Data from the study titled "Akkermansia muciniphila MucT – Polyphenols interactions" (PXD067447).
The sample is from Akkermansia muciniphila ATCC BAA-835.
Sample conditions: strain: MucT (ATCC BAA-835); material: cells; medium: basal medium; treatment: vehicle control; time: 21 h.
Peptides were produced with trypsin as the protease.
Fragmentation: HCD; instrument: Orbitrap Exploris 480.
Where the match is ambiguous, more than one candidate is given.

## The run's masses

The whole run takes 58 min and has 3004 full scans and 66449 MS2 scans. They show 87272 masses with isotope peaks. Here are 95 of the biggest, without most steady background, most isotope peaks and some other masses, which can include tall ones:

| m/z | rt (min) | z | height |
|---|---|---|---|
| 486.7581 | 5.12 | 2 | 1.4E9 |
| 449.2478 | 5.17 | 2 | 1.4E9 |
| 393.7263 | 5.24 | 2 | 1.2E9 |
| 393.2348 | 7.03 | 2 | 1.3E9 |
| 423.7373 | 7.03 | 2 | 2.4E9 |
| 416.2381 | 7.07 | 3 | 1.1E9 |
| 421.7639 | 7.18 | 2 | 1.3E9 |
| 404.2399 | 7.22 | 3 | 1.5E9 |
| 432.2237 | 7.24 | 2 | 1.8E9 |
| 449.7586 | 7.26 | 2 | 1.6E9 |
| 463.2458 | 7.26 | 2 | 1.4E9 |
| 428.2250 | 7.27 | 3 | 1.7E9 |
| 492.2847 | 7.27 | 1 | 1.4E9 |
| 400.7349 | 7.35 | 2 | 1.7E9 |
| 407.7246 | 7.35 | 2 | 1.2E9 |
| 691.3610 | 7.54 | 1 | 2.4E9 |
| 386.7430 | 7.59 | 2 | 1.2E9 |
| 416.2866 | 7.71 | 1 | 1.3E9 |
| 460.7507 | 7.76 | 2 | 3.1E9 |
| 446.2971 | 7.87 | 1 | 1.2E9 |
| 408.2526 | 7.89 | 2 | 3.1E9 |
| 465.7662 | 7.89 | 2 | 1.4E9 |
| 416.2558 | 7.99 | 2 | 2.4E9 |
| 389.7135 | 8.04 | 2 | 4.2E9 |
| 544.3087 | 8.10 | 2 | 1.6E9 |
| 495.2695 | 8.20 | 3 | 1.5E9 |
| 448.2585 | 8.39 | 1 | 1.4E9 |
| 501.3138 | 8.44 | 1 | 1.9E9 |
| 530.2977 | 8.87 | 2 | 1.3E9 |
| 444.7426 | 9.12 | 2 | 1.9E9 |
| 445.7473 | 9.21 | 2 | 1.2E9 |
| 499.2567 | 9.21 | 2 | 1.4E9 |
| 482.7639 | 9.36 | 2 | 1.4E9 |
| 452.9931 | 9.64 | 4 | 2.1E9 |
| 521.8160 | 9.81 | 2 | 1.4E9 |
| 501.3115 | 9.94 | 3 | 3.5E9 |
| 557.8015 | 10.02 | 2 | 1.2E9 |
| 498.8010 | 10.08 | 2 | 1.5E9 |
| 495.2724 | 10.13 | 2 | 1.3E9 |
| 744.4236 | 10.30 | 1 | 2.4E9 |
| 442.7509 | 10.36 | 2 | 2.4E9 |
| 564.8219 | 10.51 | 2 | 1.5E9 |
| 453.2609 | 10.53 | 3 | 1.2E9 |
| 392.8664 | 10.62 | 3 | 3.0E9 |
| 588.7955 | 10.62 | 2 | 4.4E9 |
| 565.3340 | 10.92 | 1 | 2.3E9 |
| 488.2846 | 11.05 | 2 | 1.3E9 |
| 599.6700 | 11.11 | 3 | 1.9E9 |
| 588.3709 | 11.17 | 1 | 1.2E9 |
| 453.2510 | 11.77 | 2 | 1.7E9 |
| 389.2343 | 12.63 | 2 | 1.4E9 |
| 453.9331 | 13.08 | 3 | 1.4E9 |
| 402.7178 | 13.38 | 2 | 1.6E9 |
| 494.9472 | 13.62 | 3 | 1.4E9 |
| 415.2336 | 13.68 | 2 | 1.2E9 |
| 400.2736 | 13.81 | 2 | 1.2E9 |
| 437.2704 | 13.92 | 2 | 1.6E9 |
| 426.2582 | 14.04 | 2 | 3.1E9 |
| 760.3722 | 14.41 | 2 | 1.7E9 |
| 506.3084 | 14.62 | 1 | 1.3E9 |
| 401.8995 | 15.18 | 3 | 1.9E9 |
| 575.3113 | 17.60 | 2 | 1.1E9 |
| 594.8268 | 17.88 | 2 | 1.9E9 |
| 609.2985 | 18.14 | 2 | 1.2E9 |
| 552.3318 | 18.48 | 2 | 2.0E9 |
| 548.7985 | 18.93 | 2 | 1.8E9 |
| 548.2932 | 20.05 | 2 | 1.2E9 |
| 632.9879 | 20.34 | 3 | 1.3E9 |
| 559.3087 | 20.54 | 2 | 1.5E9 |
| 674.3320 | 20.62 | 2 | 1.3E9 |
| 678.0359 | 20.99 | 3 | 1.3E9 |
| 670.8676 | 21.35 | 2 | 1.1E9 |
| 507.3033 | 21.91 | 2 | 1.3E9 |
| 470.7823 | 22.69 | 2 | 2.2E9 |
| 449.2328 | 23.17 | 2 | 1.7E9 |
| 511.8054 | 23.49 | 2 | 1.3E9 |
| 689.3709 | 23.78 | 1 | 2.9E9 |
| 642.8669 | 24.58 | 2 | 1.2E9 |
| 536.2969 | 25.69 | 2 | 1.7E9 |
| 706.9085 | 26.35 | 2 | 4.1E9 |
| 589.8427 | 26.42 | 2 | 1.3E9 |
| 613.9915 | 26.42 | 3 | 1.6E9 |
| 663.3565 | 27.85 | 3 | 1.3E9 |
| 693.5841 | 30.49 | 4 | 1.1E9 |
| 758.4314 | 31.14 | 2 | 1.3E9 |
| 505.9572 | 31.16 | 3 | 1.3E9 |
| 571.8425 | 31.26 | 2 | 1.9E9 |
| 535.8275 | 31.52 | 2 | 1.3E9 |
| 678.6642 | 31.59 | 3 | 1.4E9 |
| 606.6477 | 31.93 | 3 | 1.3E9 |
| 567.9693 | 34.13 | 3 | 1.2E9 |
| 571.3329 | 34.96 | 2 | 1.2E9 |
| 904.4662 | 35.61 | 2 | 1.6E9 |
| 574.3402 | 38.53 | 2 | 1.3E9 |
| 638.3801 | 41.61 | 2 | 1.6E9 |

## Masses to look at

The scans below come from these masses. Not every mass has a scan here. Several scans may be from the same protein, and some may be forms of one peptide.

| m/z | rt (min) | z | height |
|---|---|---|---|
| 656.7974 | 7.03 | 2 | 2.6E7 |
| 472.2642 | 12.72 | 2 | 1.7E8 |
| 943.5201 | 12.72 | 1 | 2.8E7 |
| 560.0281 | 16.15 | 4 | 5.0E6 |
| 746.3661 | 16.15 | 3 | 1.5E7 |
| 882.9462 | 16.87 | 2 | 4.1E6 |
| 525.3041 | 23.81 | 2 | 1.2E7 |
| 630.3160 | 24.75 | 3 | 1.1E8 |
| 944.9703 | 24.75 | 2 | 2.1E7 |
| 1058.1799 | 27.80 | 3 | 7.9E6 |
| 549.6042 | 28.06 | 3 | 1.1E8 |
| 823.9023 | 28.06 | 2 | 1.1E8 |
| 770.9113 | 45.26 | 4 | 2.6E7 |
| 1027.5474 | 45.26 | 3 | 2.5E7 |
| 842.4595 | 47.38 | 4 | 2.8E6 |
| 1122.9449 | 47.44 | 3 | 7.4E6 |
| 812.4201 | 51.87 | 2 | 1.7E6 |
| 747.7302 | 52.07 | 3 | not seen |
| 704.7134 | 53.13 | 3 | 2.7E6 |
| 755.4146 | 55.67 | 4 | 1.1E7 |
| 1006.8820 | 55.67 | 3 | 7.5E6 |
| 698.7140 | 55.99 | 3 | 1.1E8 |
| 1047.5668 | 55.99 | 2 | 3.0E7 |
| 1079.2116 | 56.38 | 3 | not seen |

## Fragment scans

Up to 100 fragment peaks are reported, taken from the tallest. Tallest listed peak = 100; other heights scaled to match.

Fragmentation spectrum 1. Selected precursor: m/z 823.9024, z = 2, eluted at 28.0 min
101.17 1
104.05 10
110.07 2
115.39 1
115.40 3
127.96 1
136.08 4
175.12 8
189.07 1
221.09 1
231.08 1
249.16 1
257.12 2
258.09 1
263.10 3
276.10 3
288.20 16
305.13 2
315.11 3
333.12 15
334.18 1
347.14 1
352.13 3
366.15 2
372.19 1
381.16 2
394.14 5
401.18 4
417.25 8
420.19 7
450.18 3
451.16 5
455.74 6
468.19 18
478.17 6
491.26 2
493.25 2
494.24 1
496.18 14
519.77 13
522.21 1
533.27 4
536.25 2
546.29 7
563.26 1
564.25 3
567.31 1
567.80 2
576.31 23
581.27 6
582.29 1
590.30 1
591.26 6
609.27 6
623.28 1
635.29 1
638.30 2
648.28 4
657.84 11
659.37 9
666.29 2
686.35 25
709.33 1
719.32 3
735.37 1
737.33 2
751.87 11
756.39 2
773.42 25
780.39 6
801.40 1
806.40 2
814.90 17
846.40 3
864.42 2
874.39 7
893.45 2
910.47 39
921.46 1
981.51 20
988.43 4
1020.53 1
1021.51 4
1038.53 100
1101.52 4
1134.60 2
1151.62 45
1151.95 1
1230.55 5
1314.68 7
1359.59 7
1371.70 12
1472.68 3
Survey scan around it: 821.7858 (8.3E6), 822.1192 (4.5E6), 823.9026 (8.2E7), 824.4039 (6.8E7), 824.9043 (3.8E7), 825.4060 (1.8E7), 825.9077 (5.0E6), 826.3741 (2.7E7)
Top candidate: SGMGYLGAHNLEELR 99%
Matched peaks: 104.05 -> Imm-M; 110.07 -> Imm-H; 136.08 -> Imm-Y; 175.12 -> y1; 189.07 -> int GM; 221.09 -> int GY; 258.09 -> b3-H2O; 276.10 -> b3; 288.20 -> y2; 305.13 -> a4; 315.11 -> b4-H2O; 333.12 -> b4; 334.18 -> int GYL; 352.13 -> int MGY; 417.25 -> y3; 455.74 -> y7^2+; 468.19 -> a5; 478.17 -> b5-H2O; 491.26 -> y8^2+; 496.18 -> b5; 519.77 -> y9^2+; 546.29 -> y4; 567.31 -> y10-H2O^2+; 567.80 -> y10-NH3^2+; 576.31 -> y10^2+; 581.27 -> a6; 591.26 -> b6-H2O; 609.27 -> b6; 638.30 -> a7; 648.28 -> b7-H2O; 657.84 -> y11^2+; 659.37 -> y5; 666.29 -> b7; 686.35 -> y12^2+; 719.32 -> b8-H2O; 737.33 -> b8; 751.87 -> y13^2+; 756.39 -> y6-NH3; 773.42 -> y6; 780.39 -> y14^2+; 814.90 -> precursor-H2O^2+; 846.40 -> a9; 874.39 -> b9; 893.45 -> y7-NH3; 910.47 -> y7; 981.51 -> y8; 988.43 -> b10; 1020.53 -> y9-H2O; 1021.51 -> y9-NH3; 1038.53 -> y9; 1101.52 -> b11; 1151.62 -> y10; 1230.55 -> b12; 1314.68 -> y11; 1359.59 -> b13; 1371.70 -> y12; 1472.68 -> b14

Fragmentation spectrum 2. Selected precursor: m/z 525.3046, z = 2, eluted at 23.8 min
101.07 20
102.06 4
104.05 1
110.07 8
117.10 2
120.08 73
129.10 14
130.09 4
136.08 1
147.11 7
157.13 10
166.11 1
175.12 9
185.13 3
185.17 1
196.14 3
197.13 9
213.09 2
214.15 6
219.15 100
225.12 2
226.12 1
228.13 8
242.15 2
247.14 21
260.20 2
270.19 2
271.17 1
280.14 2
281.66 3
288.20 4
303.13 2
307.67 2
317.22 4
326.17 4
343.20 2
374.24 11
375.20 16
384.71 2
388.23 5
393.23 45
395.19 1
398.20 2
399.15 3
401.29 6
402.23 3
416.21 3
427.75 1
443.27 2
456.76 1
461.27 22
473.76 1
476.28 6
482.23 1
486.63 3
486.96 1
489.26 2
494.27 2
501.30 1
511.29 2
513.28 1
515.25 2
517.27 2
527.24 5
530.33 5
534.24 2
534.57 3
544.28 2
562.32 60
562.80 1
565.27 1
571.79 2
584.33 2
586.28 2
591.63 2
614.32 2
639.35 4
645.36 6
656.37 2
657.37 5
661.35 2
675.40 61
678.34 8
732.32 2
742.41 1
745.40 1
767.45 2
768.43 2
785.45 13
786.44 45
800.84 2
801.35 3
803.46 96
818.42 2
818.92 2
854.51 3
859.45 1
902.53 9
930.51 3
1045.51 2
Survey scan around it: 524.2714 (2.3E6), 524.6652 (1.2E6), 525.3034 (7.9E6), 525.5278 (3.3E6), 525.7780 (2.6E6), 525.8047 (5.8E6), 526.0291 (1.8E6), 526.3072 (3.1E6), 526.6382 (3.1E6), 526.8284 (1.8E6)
Top candidate: FVQITSGGLK 99%
Matched peaks: 101.07 -> Imm-Q; 120.08 -> Imm-F; 129.10 -> y1-H2O; 130.09 -> y1-NH3; 147.11 -> y1; 214.15 -> int QI-CO; 219.15 -> a2; 228.13 -> int VQ; 242.15 -> int QI; 247.14 -> b2; 260.20 -> y2; 281.66 -> y6^2+; 303.13 -> int TSGG; 317.22 -> y3; 343.20 -> int QIT; 374.24 -> y4; 375.20 -> b3; 393.23 -> y8-H2O^2+; 402.23 -> y8^2+; 461.27 -> y5; 562.32 -> y6; 675.40 -> y7; 785.45 -> y8-H2O; 786.44 -> y8-NH3; 803.46 -> y8; 902.53 -> y9

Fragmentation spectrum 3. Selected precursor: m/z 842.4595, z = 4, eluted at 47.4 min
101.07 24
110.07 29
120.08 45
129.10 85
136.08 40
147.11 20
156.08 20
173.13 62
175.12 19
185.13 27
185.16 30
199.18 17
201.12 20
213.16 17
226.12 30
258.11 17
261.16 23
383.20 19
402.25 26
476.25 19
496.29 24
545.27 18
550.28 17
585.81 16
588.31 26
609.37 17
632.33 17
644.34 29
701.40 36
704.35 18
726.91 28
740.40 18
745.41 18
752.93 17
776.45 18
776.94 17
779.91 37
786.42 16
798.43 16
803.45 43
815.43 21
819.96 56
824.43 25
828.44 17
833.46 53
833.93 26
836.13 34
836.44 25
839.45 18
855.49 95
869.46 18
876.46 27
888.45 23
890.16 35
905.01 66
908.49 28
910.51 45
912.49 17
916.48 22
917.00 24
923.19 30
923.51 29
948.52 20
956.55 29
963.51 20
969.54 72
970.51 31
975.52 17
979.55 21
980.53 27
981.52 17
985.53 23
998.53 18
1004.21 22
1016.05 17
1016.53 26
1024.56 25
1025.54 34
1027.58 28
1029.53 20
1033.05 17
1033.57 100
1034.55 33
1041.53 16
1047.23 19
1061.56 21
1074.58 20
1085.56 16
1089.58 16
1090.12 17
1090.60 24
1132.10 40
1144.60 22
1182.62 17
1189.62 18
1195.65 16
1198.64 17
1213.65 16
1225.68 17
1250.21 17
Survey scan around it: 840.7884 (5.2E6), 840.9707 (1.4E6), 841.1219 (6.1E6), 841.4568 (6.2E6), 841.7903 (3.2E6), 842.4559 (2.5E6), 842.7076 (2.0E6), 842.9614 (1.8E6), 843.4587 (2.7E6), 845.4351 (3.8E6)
Top candidate: VISGVGMPQFTAIQEVASVARPAGVTVIADGGIR 99%
Matched peaks: 101.07 -> Imm-Q; 120.08 -> Imm-F; 175.12 -> y1; 185.16 -> a2; 213.16 -> b2; 226.12 -> int PAG; 402.25 -> y4; 545.27 -> int PQFTA; 588.31 -> y6; 644.34 -> b7; 701.40 -> y7; 726.91 -> y15^2+; 776.45 -> y16^2+; 819.96 -> y17^2+; 833.46 -> y25^3+; 855.49 -> y18^2+; 869.46 -> b9; 905.01 -> y19^2+; 908.49 -> y27^3+; 969.54 -> y20^2+; 998.53 -> b10-H2O; 1004.21 -> y30^3+; 1016.53 -> b10; 1024.56 -> y21-H2O^2+; 1033.57 -> y21^2+; 1090.12 -> y22^2+; 1225.68 -> y13

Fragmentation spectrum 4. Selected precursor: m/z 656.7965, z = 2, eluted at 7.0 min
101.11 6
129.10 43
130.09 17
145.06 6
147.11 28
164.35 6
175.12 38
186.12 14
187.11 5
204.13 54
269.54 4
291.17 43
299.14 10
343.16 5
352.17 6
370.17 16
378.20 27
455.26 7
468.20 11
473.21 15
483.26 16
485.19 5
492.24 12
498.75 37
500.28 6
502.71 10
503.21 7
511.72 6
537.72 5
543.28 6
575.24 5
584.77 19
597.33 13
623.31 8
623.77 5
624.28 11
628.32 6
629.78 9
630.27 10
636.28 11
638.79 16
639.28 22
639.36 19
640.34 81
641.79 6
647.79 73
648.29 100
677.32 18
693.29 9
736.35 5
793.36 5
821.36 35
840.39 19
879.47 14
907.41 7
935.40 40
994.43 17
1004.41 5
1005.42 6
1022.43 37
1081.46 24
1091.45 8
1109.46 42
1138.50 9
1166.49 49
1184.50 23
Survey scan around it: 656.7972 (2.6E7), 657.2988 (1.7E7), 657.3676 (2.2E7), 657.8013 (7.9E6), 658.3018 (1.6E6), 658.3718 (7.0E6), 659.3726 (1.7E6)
Top candidate: GSGDRYGQNSSGK 99%
Matched peaks: 101.11 -> Imm-K; 129.10 -> y1-H2O; 130.09 -> y1-NH3; 145.06 -> b2; 147.11 -> y1; 186.12 -> y2-H2O; 187.11 -> y2-NH3; 204.13 -> y2; 291.17 -> y3; 378.20 -> y4; 468.20 -> b9^2+; 473.21 -> b5; 492.24 -> y5; 498.75 -> y9^2+; 502.71 -> b10-H2O^2+; 503.21 -> b10-NH3^2+; 511.72 -> b10^2+; 584.77 -> y11^2+; 636.28 -> b6; 647.79 -> precursor-H2O^2+; 648.29 -> precursor-NH3^2+; 677.32 -> y7; 693.29 -> b7; 793.36 -> a8; 821.36 -> b8; 840.39 -> y8; 907.41 -> a9; 935.40 -> b9; 994.43 -> a10; 1004.41 -> b10-H2O; 1005.42 -> b10-H2O M+1; 1022.43 -> b10; 1081.46 -> a11; 1091.45 -> b11-H2O; 1109.46 -> b11; 1166.49 -> b12

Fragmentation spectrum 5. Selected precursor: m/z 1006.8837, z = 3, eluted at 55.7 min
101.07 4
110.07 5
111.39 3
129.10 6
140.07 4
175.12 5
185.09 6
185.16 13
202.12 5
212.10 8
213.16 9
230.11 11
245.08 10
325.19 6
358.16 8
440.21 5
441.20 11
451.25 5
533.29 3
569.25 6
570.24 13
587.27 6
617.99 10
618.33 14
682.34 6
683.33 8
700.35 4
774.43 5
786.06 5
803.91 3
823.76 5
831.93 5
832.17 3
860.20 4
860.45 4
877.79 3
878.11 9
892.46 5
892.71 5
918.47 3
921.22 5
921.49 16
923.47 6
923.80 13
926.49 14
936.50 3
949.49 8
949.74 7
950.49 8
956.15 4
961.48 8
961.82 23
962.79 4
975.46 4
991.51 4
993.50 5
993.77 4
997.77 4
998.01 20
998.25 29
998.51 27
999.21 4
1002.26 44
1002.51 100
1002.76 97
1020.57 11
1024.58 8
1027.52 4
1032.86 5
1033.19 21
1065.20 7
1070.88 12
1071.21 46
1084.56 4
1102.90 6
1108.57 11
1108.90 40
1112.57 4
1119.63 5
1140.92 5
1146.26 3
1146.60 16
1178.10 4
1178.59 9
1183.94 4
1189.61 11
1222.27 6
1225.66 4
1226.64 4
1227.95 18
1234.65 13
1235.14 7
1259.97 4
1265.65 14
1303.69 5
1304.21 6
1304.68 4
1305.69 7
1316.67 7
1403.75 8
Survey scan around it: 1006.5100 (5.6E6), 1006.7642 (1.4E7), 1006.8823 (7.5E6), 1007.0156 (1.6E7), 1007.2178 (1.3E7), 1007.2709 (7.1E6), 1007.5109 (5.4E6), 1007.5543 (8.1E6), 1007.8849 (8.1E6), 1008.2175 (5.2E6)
Top candidate: LVAEGVEARVPYKGMLADVVFQLMGGLR 90%
Matched peaks: 101.07 -> Imm-Q; 175.12 -> y1; 185.16 -> a2; 213.16 -> b2; 533.29 -> y5; 774.43 -> y7; 921.49 -> y8; 949.49 -> y17^2+; 950.49 -> b18^2+; 991.51 -> b19-NH3^2+; 1020.57 -> y9; 1024.58 -> b10; 1119.63 -> y10; 1225.66 -> y22^2+; 1234.65 -> y11; 1303.69 -> y24^2+; 1305.69 -> y12; 1403.75 -> y26^2+

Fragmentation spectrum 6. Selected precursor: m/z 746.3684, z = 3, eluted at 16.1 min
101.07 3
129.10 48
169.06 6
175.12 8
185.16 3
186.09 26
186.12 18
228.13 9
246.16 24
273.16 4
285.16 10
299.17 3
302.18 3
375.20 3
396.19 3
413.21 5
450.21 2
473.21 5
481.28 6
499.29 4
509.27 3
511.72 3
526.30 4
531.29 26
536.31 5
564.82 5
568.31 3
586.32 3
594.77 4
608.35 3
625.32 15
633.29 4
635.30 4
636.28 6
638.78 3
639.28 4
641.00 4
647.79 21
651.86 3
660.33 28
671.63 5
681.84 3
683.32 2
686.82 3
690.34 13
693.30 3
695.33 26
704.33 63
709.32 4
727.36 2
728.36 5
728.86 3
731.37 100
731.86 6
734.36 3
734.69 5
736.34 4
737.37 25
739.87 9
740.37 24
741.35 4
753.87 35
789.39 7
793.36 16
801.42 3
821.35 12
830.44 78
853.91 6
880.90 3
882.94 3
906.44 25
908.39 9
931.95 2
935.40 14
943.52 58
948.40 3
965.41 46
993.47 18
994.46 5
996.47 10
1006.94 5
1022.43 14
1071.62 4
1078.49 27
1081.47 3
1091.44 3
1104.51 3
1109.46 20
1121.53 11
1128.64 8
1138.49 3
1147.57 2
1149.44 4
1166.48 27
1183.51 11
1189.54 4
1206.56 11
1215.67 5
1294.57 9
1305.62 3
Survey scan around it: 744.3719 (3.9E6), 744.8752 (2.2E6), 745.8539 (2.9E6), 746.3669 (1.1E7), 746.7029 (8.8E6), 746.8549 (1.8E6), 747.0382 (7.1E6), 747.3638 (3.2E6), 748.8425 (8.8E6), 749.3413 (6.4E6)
Compared with scan 4, the neutral mass is about 924.50 Da heavier. Shared peaks include scan 4's b6, b7, b8, b9, b10, b10^2+, b11 and b12. Shifted by that mass: that scan's y1 to 1071.62 (y10 here), y2 to 1128.64 (y11 here), y3 to 1215.67 (y12 here).
Top candidate: GSGDRYGQNSSGKLVAEGVEAR 99%
Matched peaks: 101.07 -> Imm-Q; 175.12 -> y1; 186.12 -> int GK; 246.16 -> y2; 273.16 -> int SGK; 375.20 -> y3; 473.21 -> b5; 511.72 -> b10^2+; 531.29 -> y5; 536.31 -> y10^2+; 564.82 -> y11^2+; 636.28 -> b6; 638.78 -> b13-H2O^2+; 639.28 -> b13-NH3^2+; 647.79 -> b13^2+; 651.86 -> y13^2+; 660.33 -> y6; 693.30 -> b7; 695.33 -> b14-H2O^2+; 704.33 -> b14^2+; 727.36 -> y21^3+; 731.37 -> y7; 740.37 -> precursor-H2O^3+; 753.87 -> b15^2+; 789.39 -> b16^2+; 801.42 -> y16^2+; 821.35 -> b8; 830.44 -> y8; 853.91 -> b17^2+; 931.95 -> b19^2+; 935.40 -> b9; 943.52 -> y9; 996.47 -> b20^2+; 1022.43 -> b10; 1071.62 -> y10; 1091.44 -> b11-H2O; 1109.46 -> b11; 1128.64 -> y11; 1138.49 -> a12; 1166.48 -> b12; 1215.67 -> y12; 1294.57 -> b13
Likely co-fragmented peptide: GQVQLGDGTNACTAR, 2+, precursor 745.85. Ions: 186.09 -> b2; 285.16 -> b3; 413.21 -> b4; 450.21 -> y4; 526.30 -> b5; 635.30 -> y6; 736.34 -> y7; 793.36 -> y8; 908.39 -> y9; 965.41 -> y10; 1078.49 -> y11; 1206.56 -> y12; 1305.62 -> y13

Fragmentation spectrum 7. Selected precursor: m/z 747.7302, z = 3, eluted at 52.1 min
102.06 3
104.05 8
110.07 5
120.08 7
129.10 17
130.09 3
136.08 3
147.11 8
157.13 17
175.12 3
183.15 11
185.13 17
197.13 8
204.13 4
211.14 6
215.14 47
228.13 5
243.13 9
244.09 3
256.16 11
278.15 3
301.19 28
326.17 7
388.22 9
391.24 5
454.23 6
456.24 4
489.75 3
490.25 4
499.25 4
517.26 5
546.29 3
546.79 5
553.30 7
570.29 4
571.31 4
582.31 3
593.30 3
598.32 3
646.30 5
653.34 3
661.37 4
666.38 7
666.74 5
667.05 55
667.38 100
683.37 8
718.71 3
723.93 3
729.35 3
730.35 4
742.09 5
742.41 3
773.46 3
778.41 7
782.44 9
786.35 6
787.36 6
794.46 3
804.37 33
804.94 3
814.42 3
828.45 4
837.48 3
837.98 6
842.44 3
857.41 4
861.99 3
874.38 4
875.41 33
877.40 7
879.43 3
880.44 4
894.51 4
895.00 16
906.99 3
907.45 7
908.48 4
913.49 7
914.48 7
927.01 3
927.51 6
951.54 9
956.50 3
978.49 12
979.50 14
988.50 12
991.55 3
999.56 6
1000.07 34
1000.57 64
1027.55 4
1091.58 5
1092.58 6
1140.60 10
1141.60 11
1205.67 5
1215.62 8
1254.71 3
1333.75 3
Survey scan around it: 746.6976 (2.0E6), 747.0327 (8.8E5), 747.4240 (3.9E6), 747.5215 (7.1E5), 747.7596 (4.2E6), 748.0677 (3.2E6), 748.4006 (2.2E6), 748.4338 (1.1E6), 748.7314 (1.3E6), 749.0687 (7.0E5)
Top candidate: ALAAGADLVMLGGLLAGTEESPGK 99%
Matched peaks: 102.06 -> Imm-E; 104.05 -> Imm-M; 129.10 -> y1-H2O; 130.09 -> y1-NH3; 147.11 -> y1; 157.13 -> a2; 185.13 -> b2; 204.13 -> y2; 228.13 -> int LGG; 244.09 -> int GAD; 256.16 -> b3; 301.19 -> y3; 388.22 -> y4; 499.25 -> y5-H2O; 517.26 -> y5; 570.29 -> b7; 646.30 -> y6; 683.37 -> b8; 729.35 -> y7-H2O; 782.44 -> b9; 786.35 -> y8-H2O; 804.37 -> y8; 857.41 -> y9-H2O; 875.41 -> y9; 913.49 -> b10; 988.50 -> y10; 1140.60 -> b13; 1141.60 -> b13 M+1; 1215.62 -> y13
Likely co-fragmented peptide: EIPLDQVLKILAEGKSDLMK, 3+, precursor 747.43. Ions: 243.13 -> b2; 278.15 -> y2; 391.24 -> y3; 593.30 -> y5; 778.41 -> y7; 907.45 -> y8; 978.49 -> y9; 1091.58 -> y10

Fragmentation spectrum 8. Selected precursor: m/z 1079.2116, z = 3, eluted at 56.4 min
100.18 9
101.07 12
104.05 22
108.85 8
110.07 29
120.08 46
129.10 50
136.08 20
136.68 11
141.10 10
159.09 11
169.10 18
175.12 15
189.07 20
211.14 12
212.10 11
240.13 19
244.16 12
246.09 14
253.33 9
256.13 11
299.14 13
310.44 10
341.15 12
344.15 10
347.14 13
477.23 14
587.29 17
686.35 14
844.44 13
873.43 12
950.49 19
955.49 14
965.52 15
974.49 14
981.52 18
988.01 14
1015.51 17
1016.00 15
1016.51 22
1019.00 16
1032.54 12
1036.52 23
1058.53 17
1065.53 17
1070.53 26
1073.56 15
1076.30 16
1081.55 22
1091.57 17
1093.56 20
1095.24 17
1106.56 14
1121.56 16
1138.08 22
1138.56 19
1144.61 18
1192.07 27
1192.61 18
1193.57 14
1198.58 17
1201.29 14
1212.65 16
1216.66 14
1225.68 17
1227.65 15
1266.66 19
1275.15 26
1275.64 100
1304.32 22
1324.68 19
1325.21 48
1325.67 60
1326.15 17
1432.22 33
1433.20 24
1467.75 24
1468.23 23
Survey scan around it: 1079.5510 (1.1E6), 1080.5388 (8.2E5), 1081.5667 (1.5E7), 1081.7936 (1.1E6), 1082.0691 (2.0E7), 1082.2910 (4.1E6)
Top candidate: unassigned

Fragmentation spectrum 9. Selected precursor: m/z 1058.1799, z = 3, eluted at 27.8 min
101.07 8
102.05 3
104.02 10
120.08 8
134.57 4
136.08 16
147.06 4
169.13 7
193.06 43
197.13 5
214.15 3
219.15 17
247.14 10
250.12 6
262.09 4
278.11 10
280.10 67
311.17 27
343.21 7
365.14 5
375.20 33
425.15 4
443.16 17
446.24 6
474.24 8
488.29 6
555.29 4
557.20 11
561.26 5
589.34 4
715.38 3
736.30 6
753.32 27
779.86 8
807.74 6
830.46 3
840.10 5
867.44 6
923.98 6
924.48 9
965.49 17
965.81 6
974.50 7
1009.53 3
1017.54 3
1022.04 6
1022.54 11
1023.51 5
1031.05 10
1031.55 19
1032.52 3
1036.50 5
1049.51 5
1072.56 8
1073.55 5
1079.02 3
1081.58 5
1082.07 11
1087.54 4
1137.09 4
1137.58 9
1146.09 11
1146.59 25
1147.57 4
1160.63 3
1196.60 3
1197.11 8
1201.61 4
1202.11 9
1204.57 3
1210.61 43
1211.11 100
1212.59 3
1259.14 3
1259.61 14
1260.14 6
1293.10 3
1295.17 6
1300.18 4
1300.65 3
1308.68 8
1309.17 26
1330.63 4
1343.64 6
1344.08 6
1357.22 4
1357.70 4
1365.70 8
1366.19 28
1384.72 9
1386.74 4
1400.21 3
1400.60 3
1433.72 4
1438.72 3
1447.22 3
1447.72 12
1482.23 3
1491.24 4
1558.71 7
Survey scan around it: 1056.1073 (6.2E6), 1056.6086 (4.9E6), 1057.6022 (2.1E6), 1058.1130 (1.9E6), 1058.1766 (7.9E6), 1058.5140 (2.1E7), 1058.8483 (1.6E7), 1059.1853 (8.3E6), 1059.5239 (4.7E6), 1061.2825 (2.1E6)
Top candidate: FVQITSGGLKESHPHDITITEEPVNYSC[+71.0371] 90%
Matched peaks: 101.07 -> Imm-Q; 102.05 -> Imm-E; 120.08 -> Imm-F; 136.08 -> Imm-Y; 169.13 -> int PV-CO; 193.06 -> y1; 197.13 -> int PV; 219.15 -> a2; 247.14 -> b2; 250.12 -> int NY-CO; 262.09 -> y2-H2O; 278.11 -> int NY; 280.10 -> y2; 311.17 -> int PVN; 365.14 -> int NYS; 375.20 -> b3; 425.15 -> y3-H2O; 443.16 -> y3; 474.24 -> int PVNY; 488.29 -> b4; 557.20 -> y4; 561.26 -> int PVNYS; 589.34 -> b5; 715.38 -> b7-H2O; 736.30 -> y6-NH3; 753.32 -> y6; 867.44 -> b16^2+; 923.98 -> b17^2+; 924.48 -> b17^2+ M+1; 965.49 -> b18-H2O^2+; 974.50 -> b18^2+; 1022.04 -> b19-H2O^2+; 1022.54 -> b19-NH3^2+; 1031.05 -> b19^2+; 1031.55 -> b19^2+ M+1; 1072.56 -> b20-H2O^2+; 1081.58 -> b20^2+; 1137.09 -> b21-H2O^2+; 1137.58 -> b21-NH3^2+; 1146.09 -> b21^2+; 1146.59 -> b21^2+ M+1; 1160.63 -> b11; 1201.61 -> b22-H2O^2+; 1202.11 -> b22-NH3^2+; 1210.61 -> b22^2+; 1211.11 -> b22^2+ M+1; 1259.14 -> b23^2+; 1300.18 -> b24-NH3^2+; 1308.68 -> b24^2+; 1365.70 -> b25^2+; 1384.72 -> b13; 1438.72 -> b26-NH3^2+; 1447.22 -> b26^2+; 1482.23 -> b27-NH3^2+

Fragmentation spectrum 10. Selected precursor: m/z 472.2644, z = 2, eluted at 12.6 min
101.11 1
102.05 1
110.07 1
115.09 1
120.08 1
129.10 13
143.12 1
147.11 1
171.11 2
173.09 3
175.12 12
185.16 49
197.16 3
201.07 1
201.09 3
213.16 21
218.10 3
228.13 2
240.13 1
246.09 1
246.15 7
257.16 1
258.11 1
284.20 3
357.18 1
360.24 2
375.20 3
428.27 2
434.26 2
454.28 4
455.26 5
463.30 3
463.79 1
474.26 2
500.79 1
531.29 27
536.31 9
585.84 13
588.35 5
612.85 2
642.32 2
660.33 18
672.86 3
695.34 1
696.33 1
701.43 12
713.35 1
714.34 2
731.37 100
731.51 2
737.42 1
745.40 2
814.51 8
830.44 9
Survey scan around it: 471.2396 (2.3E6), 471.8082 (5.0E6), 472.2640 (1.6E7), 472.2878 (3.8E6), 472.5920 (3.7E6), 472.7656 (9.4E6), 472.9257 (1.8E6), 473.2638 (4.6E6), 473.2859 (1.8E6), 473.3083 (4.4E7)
Relative to scan 6, the neutral mass is about 1293.57 Da lighter. The peaks in common include scan 6's y1, y2, y3, y5, y6, y7 and y8.
Top candidate: LVAEGVEAR 99%
Matched peaks: 102.05 -> Imm-E; 143.12 -> int VA-CO; 171.11 -> int VA; 173.09 -> int AE-CO; 175.12 -> y1; 185.16 -> a2; 201.09 -> int AE; 213.16 -> b2; 246.15 -> y2; 258.11 -> int AEG; 284.20 -> b3; 357.18 -> y7-H2O^2+; 375.20 -> y3; 531.29 -> y5; 642.32 -> y6-H2O; 660.33 -> y6; 713.35 -> y7-H2O; 714.34 -> y7-NH3; 731.37 -> y7; 830.44 -> y8
Likely co-fragmented peptide: KLLDIGKR, 2+, precursor 471.81. Ions: 360.24 -> y3; 588.35 -> y5; 701.43 -> y6; 814.51 -> y7

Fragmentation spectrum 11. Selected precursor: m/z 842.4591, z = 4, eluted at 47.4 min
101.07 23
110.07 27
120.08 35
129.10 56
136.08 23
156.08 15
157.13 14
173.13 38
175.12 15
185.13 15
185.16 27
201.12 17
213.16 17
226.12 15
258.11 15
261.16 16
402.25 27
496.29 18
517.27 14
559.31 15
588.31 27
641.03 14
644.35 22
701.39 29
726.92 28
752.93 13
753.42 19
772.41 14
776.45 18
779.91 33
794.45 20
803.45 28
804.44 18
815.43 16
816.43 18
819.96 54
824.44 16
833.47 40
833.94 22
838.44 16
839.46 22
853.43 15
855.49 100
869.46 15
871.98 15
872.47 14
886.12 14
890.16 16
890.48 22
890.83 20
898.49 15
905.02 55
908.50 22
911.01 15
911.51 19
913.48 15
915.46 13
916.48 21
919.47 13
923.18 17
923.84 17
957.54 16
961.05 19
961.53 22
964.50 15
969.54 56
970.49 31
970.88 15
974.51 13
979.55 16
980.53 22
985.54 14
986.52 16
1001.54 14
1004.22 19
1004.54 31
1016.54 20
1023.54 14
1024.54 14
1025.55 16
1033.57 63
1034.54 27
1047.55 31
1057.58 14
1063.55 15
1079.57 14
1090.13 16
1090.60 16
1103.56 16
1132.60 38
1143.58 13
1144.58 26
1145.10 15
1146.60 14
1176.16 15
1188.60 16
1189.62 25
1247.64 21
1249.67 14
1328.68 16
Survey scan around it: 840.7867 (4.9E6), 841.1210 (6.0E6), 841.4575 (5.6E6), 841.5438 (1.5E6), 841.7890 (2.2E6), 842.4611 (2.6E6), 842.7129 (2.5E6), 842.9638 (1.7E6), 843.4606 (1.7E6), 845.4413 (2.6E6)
Same precursor as scan 3 and at about the same time. Shared peaks include that scan's y18^2+, y19^2+, y20^2+, y21^2+, y22^2+, y25^3+, y27^3+ and y30^3+.
Top candidate: VISGVGMPQFTAIQEVASVARPAGVTVIADGGIR 99%
Matched peaks: 101.07 -> Imm-Q; 120.08 -> Imm-F; 175.12 -> y1; 185.16 -> a2; 213.16 -> b2; 226.12 -> int PAG; 402.25 -> y4; 517.27 -> y5; 588.31 -> y6; 644.35 -> b7; 701.39 -> y7; 726.92 -> y15^2+; 776.45 -> y16^2+; 819.96 -> y17^2+; 833.47 -> y25^3+; 855.49 -> y18^2+; 869.46 -> b9; 905.02 -> y19^2+; 908.50 -> y27^3+; 961.05 -> y20-NH3^2+; 969.54 -> y20^2+; 1004.22 -> y30^3+; 1016.54 -> b10; 1033.57 -> y21^2+; 1090.13 -> y22^2+; 1146.60 -> b23-H2O^2+; 1176.16 -> y24^2+; 1188.60 -> b12; 1249.67 -> y25^2+

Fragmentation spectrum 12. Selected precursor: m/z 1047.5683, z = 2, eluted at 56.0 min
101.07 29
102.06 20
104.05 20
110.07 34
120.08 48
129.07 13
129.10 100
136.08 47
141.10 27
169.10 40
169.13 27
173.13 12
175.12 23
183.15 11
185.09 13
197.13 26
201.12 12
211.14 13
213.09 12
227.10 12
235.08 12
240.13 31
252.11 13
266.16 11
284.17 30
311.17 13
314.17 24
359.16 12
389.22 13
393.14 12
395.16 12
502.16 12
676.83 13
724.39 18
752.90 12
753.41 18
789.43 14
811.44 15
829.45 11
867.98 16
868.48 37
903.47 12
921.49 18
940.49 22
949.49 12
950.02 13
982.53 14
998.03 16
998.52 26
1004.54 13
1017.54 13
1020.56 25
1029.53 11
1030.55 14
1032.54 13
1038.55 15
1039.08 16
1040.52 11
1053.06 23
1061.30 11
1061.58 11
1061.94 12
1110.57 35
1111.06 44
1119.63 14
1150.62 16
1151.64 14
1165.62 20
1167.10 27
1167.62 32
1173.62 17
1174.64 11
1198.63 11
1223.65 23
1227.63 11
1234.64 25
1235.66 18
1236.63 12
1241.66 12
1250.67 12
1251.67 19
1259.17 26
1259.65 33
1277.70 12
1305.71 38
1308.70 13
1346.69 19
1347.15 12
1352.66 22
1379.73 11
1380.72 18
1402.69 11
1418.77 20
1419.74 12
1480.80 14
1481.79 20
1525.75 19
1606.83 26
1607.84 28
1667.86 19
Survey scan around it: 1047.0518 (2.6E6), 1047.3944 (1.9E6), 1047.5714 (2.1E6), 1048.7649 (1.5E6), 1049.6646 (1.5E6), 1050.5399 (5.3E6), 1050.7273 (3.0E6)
Relative to scan 5, the neutral mass is about 924.51 Da lighter. Recurring here: scan 5's y1, y8, y9, y10, y11, y12 and y17^2+.
Top candidate: VPYKGMLADVVFQLMGGLR 99%
Matched peaks: 101.07 -> Imm-Q; 104.05 -> Imm-M; 120.08 -> Imm-F; 136.08 -> Imm-Y; 169.13 -> a2; 175.12 -> y1; 197.13 -> b2; 314.17 -> int DVV; 789.43 -> b7; 867.98 -> y16^2+; 921.49 -> y8; 940.49 -> y17-H2O^2+; 949.49 -> y17^2+; 998.03 -> y18^2+; 1020.56 -> y9; 1038.55 -> precursor-H2O^2+; 1119.63 -> y10; 1173.62 -> b11; 1234.64 -> y11; 1305.71 -> y12; 1418.77 -> y13; 1606.83 -> y15; 1607.84 -> y15 M+1

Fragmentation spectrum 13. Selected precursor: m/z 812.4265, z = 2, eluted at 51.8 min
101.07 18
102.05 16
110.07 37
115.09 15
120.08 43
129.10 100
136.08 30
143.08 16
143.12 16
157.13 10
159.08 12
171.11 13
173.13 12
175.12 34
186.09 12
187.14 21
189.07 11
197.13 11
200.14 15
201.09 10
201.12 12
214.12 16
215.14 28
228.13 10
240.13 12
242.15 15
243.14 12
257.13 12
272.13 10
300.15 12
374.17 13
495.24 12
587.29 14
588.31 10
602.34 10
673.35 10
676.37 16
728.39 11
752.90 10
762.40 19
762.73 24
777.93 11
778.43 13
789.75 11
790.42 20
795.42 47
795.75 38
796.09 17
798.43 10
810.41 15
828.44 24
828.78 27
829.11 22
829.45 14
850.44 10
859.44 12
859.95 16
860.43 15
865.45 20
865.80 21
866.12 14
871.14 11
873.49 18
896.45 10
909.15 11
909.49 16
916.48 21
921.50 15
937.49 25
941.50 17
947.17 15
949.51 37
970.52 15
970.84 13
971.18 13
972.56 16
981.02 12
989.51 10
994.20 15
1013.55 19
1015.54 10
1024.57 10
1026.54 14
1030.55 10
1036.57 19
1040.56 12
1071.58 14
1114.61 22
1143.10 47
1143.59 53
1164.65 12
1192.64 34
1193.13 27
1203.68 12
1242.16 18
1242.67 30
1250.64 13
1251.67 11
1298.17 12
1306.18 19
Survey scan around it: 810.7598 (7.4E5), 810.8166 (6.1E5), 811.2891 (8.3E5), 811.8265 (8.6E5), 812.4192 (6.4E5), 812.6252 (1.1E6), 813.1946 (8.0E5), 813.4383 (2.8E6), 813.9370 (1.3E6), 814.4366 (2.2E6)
Top candidate: GMLADVVFQLM[+15.9949]GGLR with an M+1 precursor 45%
Matched peaks: 101.07 -> Imm-Q; 120.08 -> Imm-F; 175.12 -> y1; 189.07 -> b2; 587.29 -> b6; 790.42 -> y7; 873.49 -> y8-CH4SO; 937.49 -> y8; 972.56 -> y9-CH4SO; 1036.57 -> y9; 1250.64 -> y11

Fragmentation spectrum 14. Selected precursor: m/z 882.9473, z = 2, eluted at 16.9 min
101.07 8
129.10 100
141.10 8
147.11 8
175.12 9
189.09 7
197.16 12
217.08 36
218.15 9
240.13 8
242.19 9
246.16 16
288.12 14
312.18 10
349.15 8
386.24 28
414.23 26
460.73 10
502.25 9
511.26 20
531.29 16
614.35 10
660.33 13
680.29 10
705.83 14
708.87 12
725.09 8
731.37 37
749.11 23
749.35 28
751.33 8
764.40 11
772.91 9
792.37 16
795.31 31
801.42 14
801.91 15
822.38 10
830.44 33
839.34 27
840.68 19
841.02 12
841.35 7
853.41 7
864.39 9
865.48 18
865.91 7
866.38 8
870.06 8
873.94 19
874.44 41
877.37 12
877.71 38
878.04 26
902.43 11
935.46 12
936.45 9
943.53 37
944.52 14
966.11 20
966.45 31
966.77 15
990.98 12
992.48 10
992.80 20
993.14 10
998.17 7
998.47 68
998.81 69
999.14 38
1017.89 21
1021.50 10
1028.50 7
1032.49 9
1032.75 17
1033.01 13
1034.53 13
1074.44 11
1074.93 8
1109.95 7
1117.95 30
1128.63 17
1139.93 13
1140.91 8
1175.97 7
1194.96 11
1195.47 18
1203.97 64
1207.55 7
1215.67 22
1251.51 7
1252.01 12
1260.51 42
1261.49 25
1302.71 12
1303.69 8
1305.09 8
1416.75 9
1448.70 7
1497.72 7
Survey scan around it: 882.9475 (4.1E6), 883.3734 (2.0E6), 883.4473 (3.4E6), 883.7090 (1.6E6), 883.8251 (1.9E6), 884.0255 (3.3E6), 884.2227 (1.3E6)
Against scan 6, this peptide measures about 472.20 Da lighter. The peaks in common include that scan's y5, y6, y7, y8, y9, y11, y12 and y16^2+. Shifted by that mass: that scan's b8 to 349.15 (b3 here), b13 to 822.38 (b8 here).
Top candidate: YGQNSSGKLVAEGVEAR 99%
Matched peaks: 101.07 -> Imm-Q; 175.12 -> y1; 246.16 -> y2; 349.15 -> b3; 386.24 -> int SGKL; 531.29 -> y5; 660.33 -> y6; 708.87 -> y14^2+; 731.37 -> y7; 764.40 -> y15-NH3^2+; 772.91 -> y15^2+; 801.42 -> y16^2+; 822.38 -> b8; 830.44 -> y8; 873.94 -> precursor-H2O^2+; 874.44 -> precursor-NH3^2+; 935.46 -> b9; 943.53 -> y9; 1034.53 -> b10; 1128.63 -> y11; 1215.67 -> y12; 1302.71 -> y13; 1416.75 -> y14

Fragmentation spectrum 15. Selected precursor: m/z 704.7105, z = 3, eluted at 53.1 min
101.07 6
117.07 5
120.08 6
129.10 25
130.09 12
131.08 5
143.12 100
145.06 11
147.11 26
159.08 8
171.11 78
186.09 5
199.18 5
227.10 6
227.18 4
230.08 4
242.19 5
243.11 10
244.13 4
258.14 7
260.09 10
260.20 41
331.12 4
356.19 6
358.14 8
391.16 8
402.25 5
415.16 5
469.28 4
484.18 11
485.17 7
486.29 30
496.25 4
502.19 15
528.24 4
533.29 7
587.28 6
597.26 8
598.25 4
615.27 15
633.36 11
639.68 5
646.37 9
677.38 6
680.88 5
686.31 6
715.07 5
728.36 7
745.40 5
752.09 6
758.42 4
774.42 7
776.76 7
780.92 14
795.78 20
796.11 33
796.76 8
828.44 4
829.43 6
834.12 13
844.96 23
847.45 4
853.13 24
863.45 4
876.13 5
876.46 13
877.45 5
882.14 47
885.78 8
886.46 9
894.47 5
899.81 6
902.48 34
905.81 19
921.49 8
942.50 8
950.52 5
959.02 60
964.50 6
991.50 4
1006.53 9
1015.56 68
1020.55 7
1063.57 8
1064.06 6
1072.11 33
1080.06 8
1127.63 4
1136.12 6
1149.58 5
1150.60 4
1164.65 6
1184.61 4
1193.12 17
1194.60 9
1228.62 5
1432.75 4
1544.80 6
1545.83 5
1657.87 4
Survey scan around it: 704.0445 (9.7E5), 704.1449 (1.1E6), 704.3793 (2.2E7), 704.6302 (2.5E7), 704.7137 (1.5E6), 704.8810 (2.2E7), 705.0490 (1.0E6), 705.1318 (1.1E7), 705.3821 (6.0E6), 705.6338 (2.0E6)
Top candidate: VPYKGM[+15.9949]LADVVFQLMGGLR with an M+2 precursor 85%
Matched peaks: 101.07 -> Imm-Q; 120.08 -> Imm-F; 402.25 -> y4; 496.25 -> b9^2+; 533.29 -> y5; 646.37 -> y6; 774.42 -> y7; 780.92 -> b14-NH3^2+; 876.46 -> b8; 921.49 -> y8; 991.50 -> b9; 1020.55 -> y9

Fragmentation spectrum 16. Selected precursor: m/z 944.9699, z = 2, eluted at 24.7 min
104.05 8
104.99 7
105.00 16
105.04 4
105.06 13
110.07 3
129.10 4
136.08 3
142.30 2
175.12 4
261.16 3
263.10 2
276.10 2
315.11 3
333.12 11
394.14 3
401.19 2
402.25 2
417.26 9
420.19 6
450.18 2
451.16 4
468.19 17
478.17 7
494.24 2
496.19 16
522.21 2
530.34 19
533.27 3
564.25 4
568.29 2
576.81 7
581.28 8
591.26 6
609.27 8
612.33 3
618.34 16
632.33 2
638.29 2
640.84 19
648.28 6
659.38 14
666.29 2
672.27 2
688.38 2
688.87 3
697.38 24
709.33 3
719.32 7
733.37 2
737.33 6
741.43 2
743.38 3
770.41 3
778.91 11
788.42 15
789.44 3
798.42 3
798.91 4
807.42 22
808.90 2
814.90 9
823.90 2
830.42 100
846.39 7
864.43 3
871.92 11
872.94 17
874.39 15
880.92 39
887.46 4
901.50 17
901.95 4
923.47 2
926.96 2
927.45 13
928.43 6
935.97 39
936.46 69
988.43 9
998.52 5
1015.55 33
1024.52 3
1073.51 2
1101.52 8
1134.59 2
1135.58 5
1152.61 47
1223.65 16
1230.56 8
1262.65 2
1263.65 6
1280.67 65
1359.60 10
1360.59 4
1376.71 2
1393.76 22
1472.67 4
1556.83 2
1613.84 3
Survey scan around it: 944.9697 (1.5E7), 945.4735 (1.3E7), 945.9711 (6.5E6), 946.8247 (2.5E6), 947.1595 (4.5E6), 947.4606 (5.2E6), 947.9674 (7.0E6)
Relative to scan 1, the neutral mass is about 242.14 Da heavier. Shared peaks include that scan's b7, b8, b9, b10, b11, b12, b13 and b14. Shifted by that mass: scan 1's y1 to 417.26 (y3 here), y2 to 530.34 (y4 here), y3 to 659.38 (y5 here), y4 to 788.42 (y6 here), y5 to 901.50 (y7 here).
Top candidate: SGMGYLGAHNLEELRNK 99%
Matched peaks: 104.05 -> Imm-M; 110.07 -> Imm-H; 129.10 -> y1-H2O; 136.08 -> Imm-Y; 261.16 -> y2; 276.10 -> b3; 315.11 -> b4-H2O; 333.12 -> b4; 417.26 -> y3; 468.19 -> a5; 478.17 -> b5-H2O; 494.24 -> int HNLE; 496.19 -> b5; 530.34 -> y4; 568.29 -> y9-NH3^2+; 576.81 -> y9^2+; 581.28 -> a6; 591.26 -> b6-H2O; 609.27 -> b6; 612.33 -> y10^2+; 632.33 -> y11-NH3^2+; 638.29 -> a7; 640.84 -> y11^2+; 648.28 -> b7-H2O; 659.38 -> y5; 666.29 -> b7; 688.38 -> y12-H2O^2+; 688.87 -> y12-NH3^2+; 697.38 -> y12^2+; 709.33 -> a8; 719.32 -> b8-H2O; 737.33 -> b8; 778.91 -> y13^2+; 788.42 -> y6; 798.42 -> y14-H2O^2+; 798.91 -> y14-NH3^2+; 807.42 -> y14^2+; 814.90 -> b15^2+; 846.39 -> a9; 864.43 -> y15-NH3^2+; 871.92 -> b16^2+; 872.94 -> y15^2+; 874.39 -> b9; 901.50 -> y7; 935.97 -> precursor-H2O^2+; 936.46 -> precursor-NH3^2+; 988.43 -> b10; 998.52 -> y8-NH3; 1015.55 -> y8; 1073.51 -> a11; 1101.52 -> b11; 1135.58 -> y9-NH3; 1152.61 -> y9; 1223.65 -> y10; 1230.56 -> b12; 1263.65 -> y11-NH3; 1280.67 -> y11; 1359.60 -> b13; 1393.76 -> y12; 1472.67 -> b14; 1556.83 -> y13; 1613.84 -> y14

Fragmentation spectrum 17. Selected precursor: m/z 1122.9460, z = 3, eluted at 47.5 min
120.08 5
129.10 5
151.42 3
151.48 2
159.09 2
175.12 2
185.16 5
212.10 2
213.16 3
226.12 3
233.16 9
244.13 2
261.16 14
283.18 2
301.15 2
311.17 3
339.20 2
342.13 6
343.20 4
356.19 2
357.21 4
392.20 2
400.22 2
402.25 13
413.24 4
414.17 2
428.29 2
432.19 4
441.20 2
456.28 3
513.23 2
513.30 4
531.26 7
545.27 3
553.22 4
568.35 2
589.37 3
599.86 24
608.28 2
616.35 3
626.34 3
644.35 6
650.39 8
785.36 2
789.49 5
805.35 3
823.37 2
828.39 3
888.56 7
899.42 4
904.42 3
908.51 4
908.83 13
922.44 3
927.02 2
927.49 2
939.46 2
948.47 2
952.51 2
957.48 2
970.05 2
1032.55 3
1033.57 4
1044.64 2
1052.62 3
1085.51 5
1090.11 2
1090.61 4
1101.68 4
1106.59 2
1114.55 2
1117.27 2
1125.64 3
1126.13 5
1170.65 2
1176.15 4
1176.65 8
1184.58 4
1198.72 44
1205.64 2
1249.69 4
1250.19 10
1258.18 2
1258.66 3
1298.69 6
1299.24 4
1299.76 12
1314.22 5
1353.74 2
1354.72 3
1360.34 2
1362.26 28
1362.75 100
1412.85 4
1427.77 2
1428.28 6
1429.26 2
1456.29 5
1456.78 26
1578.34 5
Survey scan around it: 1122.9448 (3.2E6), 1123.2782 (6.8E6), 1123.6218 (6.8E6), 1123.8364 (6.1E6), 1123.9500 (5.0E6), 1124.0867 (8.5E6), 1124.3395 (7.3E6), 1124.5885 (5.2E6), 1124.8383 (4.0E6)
Same neutral mass as scan 3, at another charge and at about the same time. The peaks in common include that scan's b2, b7, y1, y4, y21^2+ and y22^2+.
Top candidate: VISGVGMPQFTAIQEVASVARPAGVTVIADGGIR 90%
Matched peaks: 120.08 -> Imm-F; 175.12 -> y1; 185.16 -> a2; 213.16 -> b2; 339.20 -> b4-H2O; 357.21 -> b4; 402.25 -> y4; 456.28 -> b5; 513.30 -> b6; 616.35 -> a7; 626.34 -> b7-H2O; 644.35 -> b7; 1033.57 -> y21^2+; 1090.11 -> y22^2+; 1090.61 -> y22^2+ M+1; 1117.27 -> precursor-NH3^3+; 1125.64 -> y23^2+; 1176.15 -> y24^2+; 1176.65 -> y24^2+ M+1; 1249.69 -> y25^2+; 1250.19 -> y25^2+ M+1; 1353.74 -> y27-NH3^2+; 1362.26 -> y27^2+; 1427.77 -> y28^2+; 1428.28 -> y28^2+ M+1; 1456.29 -> y29^2+

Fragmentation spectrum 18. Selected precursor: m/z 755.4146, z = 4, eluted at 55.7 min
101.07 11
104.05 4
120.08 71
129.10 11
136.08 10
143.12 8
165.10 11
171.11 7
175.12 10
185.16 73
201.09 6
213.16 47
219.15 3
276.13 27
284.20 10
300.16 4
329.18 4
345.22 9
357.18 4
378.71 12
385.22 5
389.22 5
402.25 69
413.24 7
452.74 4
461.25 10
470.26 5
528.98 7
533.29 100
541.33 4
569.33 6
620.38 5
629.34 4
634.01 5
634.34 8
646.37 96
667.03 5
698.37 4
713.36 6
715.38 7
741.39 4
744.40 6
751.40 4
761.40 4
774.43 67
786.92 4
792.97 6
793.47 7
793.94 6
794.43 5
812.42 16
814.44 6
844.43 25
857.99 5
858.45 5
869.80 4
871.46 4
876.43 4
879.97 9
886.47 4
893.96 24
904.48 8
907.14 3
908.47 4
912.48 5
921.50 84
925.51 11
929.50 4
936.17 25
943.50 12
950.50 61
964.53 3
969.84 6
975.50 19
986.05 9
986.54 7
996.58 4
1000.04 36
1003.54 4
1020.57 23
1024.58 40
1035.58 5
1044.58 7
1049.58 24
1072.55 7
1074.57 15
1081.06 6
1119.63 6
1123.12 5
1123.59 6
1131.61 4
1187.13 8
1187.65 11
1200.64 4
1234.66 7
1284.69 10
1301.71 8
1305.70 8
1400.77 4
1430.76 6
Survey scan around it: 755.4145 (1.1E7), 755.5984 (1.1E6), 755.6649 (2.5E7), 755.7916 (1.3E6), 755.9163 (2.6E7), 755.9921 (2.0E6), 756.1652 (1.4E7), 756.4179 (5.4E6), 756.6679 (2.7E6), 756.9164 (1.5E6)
The same neutral mass as scan 5, in a different charge state and at about the same time. Shared peaks include scan 5's y1, y5, y7, y8, y9, y10, y11 and y12.
Top candidate: LVAEGVEARVPYKGMLADVVFQLMGGLR 99%
Matched peaks: 101.07 -> Imm-Q; 104.05 -> Imm-M; 120.08 -> Imm-F; 136.08 -> Imm-Y; 143.12 -> int VA-CO; 171.11 -> int VA; 175.12 -> y1; 185.16 -> a2; 201.09 -> int AE; 213.16 -> b2; 276.13 -> int FQ; 284.20 -> b3; 300.16 -> int VAE; 345.22 -> y3; 357.18 -> int VAEG; 385.22 -> y4-NH3; 389.22 -> int PYK; 402.25 -> y4; 413.24 -> b4; 452.74 -> y8-NH3^2+; 461.25 -> y8^2+; 470.26 -> b5; 533.29 -> y5; 541.33 -> a6; 569.33 -> b6; 634.01 -> b18^3+; 634.34 -> b12-NH3^2+; 646.37 -> y6; 667.03 -> b19^3+; 698.37 -> b7; 751.40 -> b8-H2O; 774.43 -> y7; 904.48 -> y8-NH3; 912.48 -> y25^3+; 921.50 -> y8; 925.51 -> b9; 936.17 -> y26^3+; 950.50 -> b18^2+; 996.58 -> a10; 1000.04 -> b19^2+; 1003.54 -> y9-NH3; 1020.57 -> y9; 1024.58 -> b10; 1049.58 -> b20^2+; 1119.63 -> y10; 1123.12 -> b21^2+; 1187.13 -> b22^2+; 1234.66 -> y11; 1284.69 -> b12; 1305.70 -> y12; 1400.77 -> y13-H2O

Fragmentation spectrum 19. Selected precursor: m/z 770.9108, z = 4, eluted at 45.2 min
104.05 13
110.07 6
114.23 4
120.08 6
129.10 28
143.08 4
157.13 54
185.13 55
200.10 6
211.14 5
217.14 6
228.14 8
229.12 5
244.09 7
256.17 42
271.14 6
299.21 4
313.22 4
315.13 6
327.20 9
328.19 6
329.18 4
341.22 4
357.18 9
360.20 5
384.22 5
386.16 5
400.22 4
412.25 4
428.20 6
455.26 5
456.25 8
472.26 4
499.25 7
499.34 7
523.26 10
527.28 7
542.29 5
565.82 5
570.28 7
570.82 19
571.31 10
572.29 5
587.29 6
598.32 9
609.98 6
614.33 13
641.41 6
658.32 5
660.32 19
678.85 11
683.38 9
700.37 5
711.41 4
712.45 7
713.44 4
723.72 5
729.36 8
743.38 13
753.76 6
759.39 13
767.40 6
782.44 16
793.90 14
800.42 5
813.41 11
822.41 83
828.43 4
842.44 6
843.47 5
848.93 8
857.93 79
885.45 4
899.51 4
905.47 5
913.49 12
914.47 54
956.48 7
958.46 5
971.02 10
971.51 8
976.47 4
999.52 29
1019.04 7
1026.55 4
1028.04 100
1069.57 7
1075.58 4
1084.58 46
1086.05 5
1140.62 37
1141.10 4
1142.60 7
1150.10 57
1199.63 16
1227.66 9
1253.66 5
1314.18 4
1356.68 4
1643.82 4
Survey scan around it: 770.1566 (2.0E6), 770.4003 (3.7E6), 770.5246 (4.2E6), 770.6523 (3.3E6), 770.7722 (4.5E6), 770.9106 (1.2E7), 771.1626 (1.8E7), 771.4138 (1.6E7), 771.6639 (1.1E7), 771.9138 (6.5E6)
Against scan 7, the neutral mass is about 839.45 Da heavier. Recurring here: scan 7's b2, b3, b8, b9, b10 and b13. Shifted by that mass: scan 7's y4 to 1227.66 (y11 here), y5 to 1356.68 (y12 here), y8 to 1643.82 (y15 here).
Top candidate: ALAAGADLVMLGGLLAGTEESPGKVVHYQGR 99%
Matched peaks: 104.05 -> Imm-M; 110.07 -> Imm-H; 143.08 -> int AA; 157.13 -> a2; 185.13 -> b2; 200.10 -> int AAG; 228.14 -> int LGG; 229.12 -> int DL; 244.09 -> int GAD; 256.17 -> b3; 271.14 -> int AAGA; 299.21 -> a4; 315.13 -> int AGAD; 327.20 -> b4; 328.19 -> int DLV; 357.18 -> int GADL; 360.20 -> y3; 384.22 -> b5; 455.26 -> b6; 523.26 -> y4; 542.29 -> a7; 570.28 -> b7; 570.82 -> y10^2+; 572.29 -> y16^3+; 609.98 -> y17^3+; 614.33 -> y11^2+; 660.32 -> y5; 678.85 -> y12^2+; 683.38 -> b8; 743.38 -> y13^2+; 759.39 -> y6; 782.44 -> b9; 793.90 -> y14^2+; 813.41 -> y15-H2O^2+; 822.41 -> y15^2+; 848.93 -> y16-H2O^2+; 857.93 -> y16^2+; 905.47 -> y17-H2O^2+; 913.49 -> b10; 914.47 -> y17^2+; 971.02 -> y18^2+; 999.52 -> y19^2+; 1019.04 -> y20-H2O^2+; 1026.55 -> b11; 1028.04 -> y20^2+; 1075.58 -> y21-H2O^2+; 1084.58 -> y21^2+; 1140.62 -> b13; 1141.10 -> y22-H2O^2+; 1150.10 -> y22^2+; 1199.63 -> y23^2+; 1227.66 -> y11; 1356.68 -> y12; 1643.82 -> y15

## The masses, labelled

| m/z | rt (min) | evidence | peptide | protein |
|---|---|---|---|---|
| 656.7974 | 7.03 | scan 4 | GSGDRYGQNSSGK | guaB |
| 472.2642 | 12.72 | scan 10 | LVAEGVEAR | guaB |
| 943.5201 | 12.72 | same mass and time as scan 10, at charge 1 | LVAEGVEAR | guaB |
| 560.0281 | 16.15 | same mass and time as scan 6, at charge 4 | GSGDRYGQNSSGKLVAEGVEAR | guaB |
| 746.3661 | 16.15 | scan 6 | GSGDRYGQNSSGKLVAEGVEAR | guaB |
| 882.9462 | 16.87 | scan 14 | YGQNSSGKLVAEGVEAR | guaB |
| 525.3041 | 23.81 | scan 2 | FVQITSGGLK | guaB |
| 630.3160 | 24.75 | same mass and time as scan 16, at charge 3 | SGMGYLGAHNLEELRNK | guaB |
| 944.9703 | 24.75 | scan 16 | SGMGYLGAHNLEELRNK | guaB |
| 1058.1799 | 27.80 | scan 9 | FVQITSGGLKESHPHDITITEEPVNYSC[+71.0371] | guaB |
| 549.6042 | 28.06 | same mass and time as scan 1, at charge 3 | SGMGYLGAHNLEELR | guaB |
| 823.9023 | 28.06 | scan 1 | SGMGYLGAHNLEELR | guaB |
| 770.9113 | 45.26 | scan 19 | ALAAGADLVMLGGLLAGTEESPGKVVHYQGR | guaB |
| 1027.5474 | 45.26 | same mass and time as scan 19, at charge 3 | ALAAGADLVMLGGLLAGTEESPGKVVHYQGR | guaB |
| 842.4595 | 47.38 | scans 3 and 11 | VISGVGMPQFTAIQEVASVARPAGVTVIADGGIR | guaB |
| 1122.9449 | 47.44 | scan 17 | VISGVGMPQFTAIQEVASVARPAGVTVIADGGIR | guaB |
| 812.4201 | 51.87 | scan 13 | GMLADVVFQLM[+15.9949]GGLR with an M+1 precursor (only a guess) | guaB, if the peptide is right |
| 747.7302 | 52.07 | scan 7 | ALAAGADLVMLGGLLAGTEESPGK | guaB |
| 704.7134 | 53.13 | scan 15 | VPYKGM[+15.9949]LADVVFQLMGGLR with an M+2 precursor | guaB |
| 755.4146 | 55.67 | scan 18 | LVAEGVEARVPYKGMLADVVFQLMGGLR | guaB |
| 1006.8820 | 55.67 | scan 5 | LVAEGVEARVPYKGMLADVVFQLMGGLR | guaB |
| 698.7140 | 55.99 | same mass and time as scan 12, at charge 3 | VPYKGMLADVVFQLMGGLR | guaB |
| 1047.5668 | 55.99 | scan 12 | VPYKGMLADVVFQLMGGLR | guaB |
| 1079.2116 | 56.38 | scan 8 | unassigned | - |

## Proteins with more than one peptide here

- Scans 1, 2, 3, 4, 5, 6, 7, 9, 10, 11, 12, 14, 15, 16, 17, 18 and 19: 13 peptides of Inosine-5'-monophosphate dehydrogenase (guaB, B2UQ38). These scans cover residues 308-341, 349-379, 396-453 and 456-483 of its 483 residues. Scan 13 may belong here too.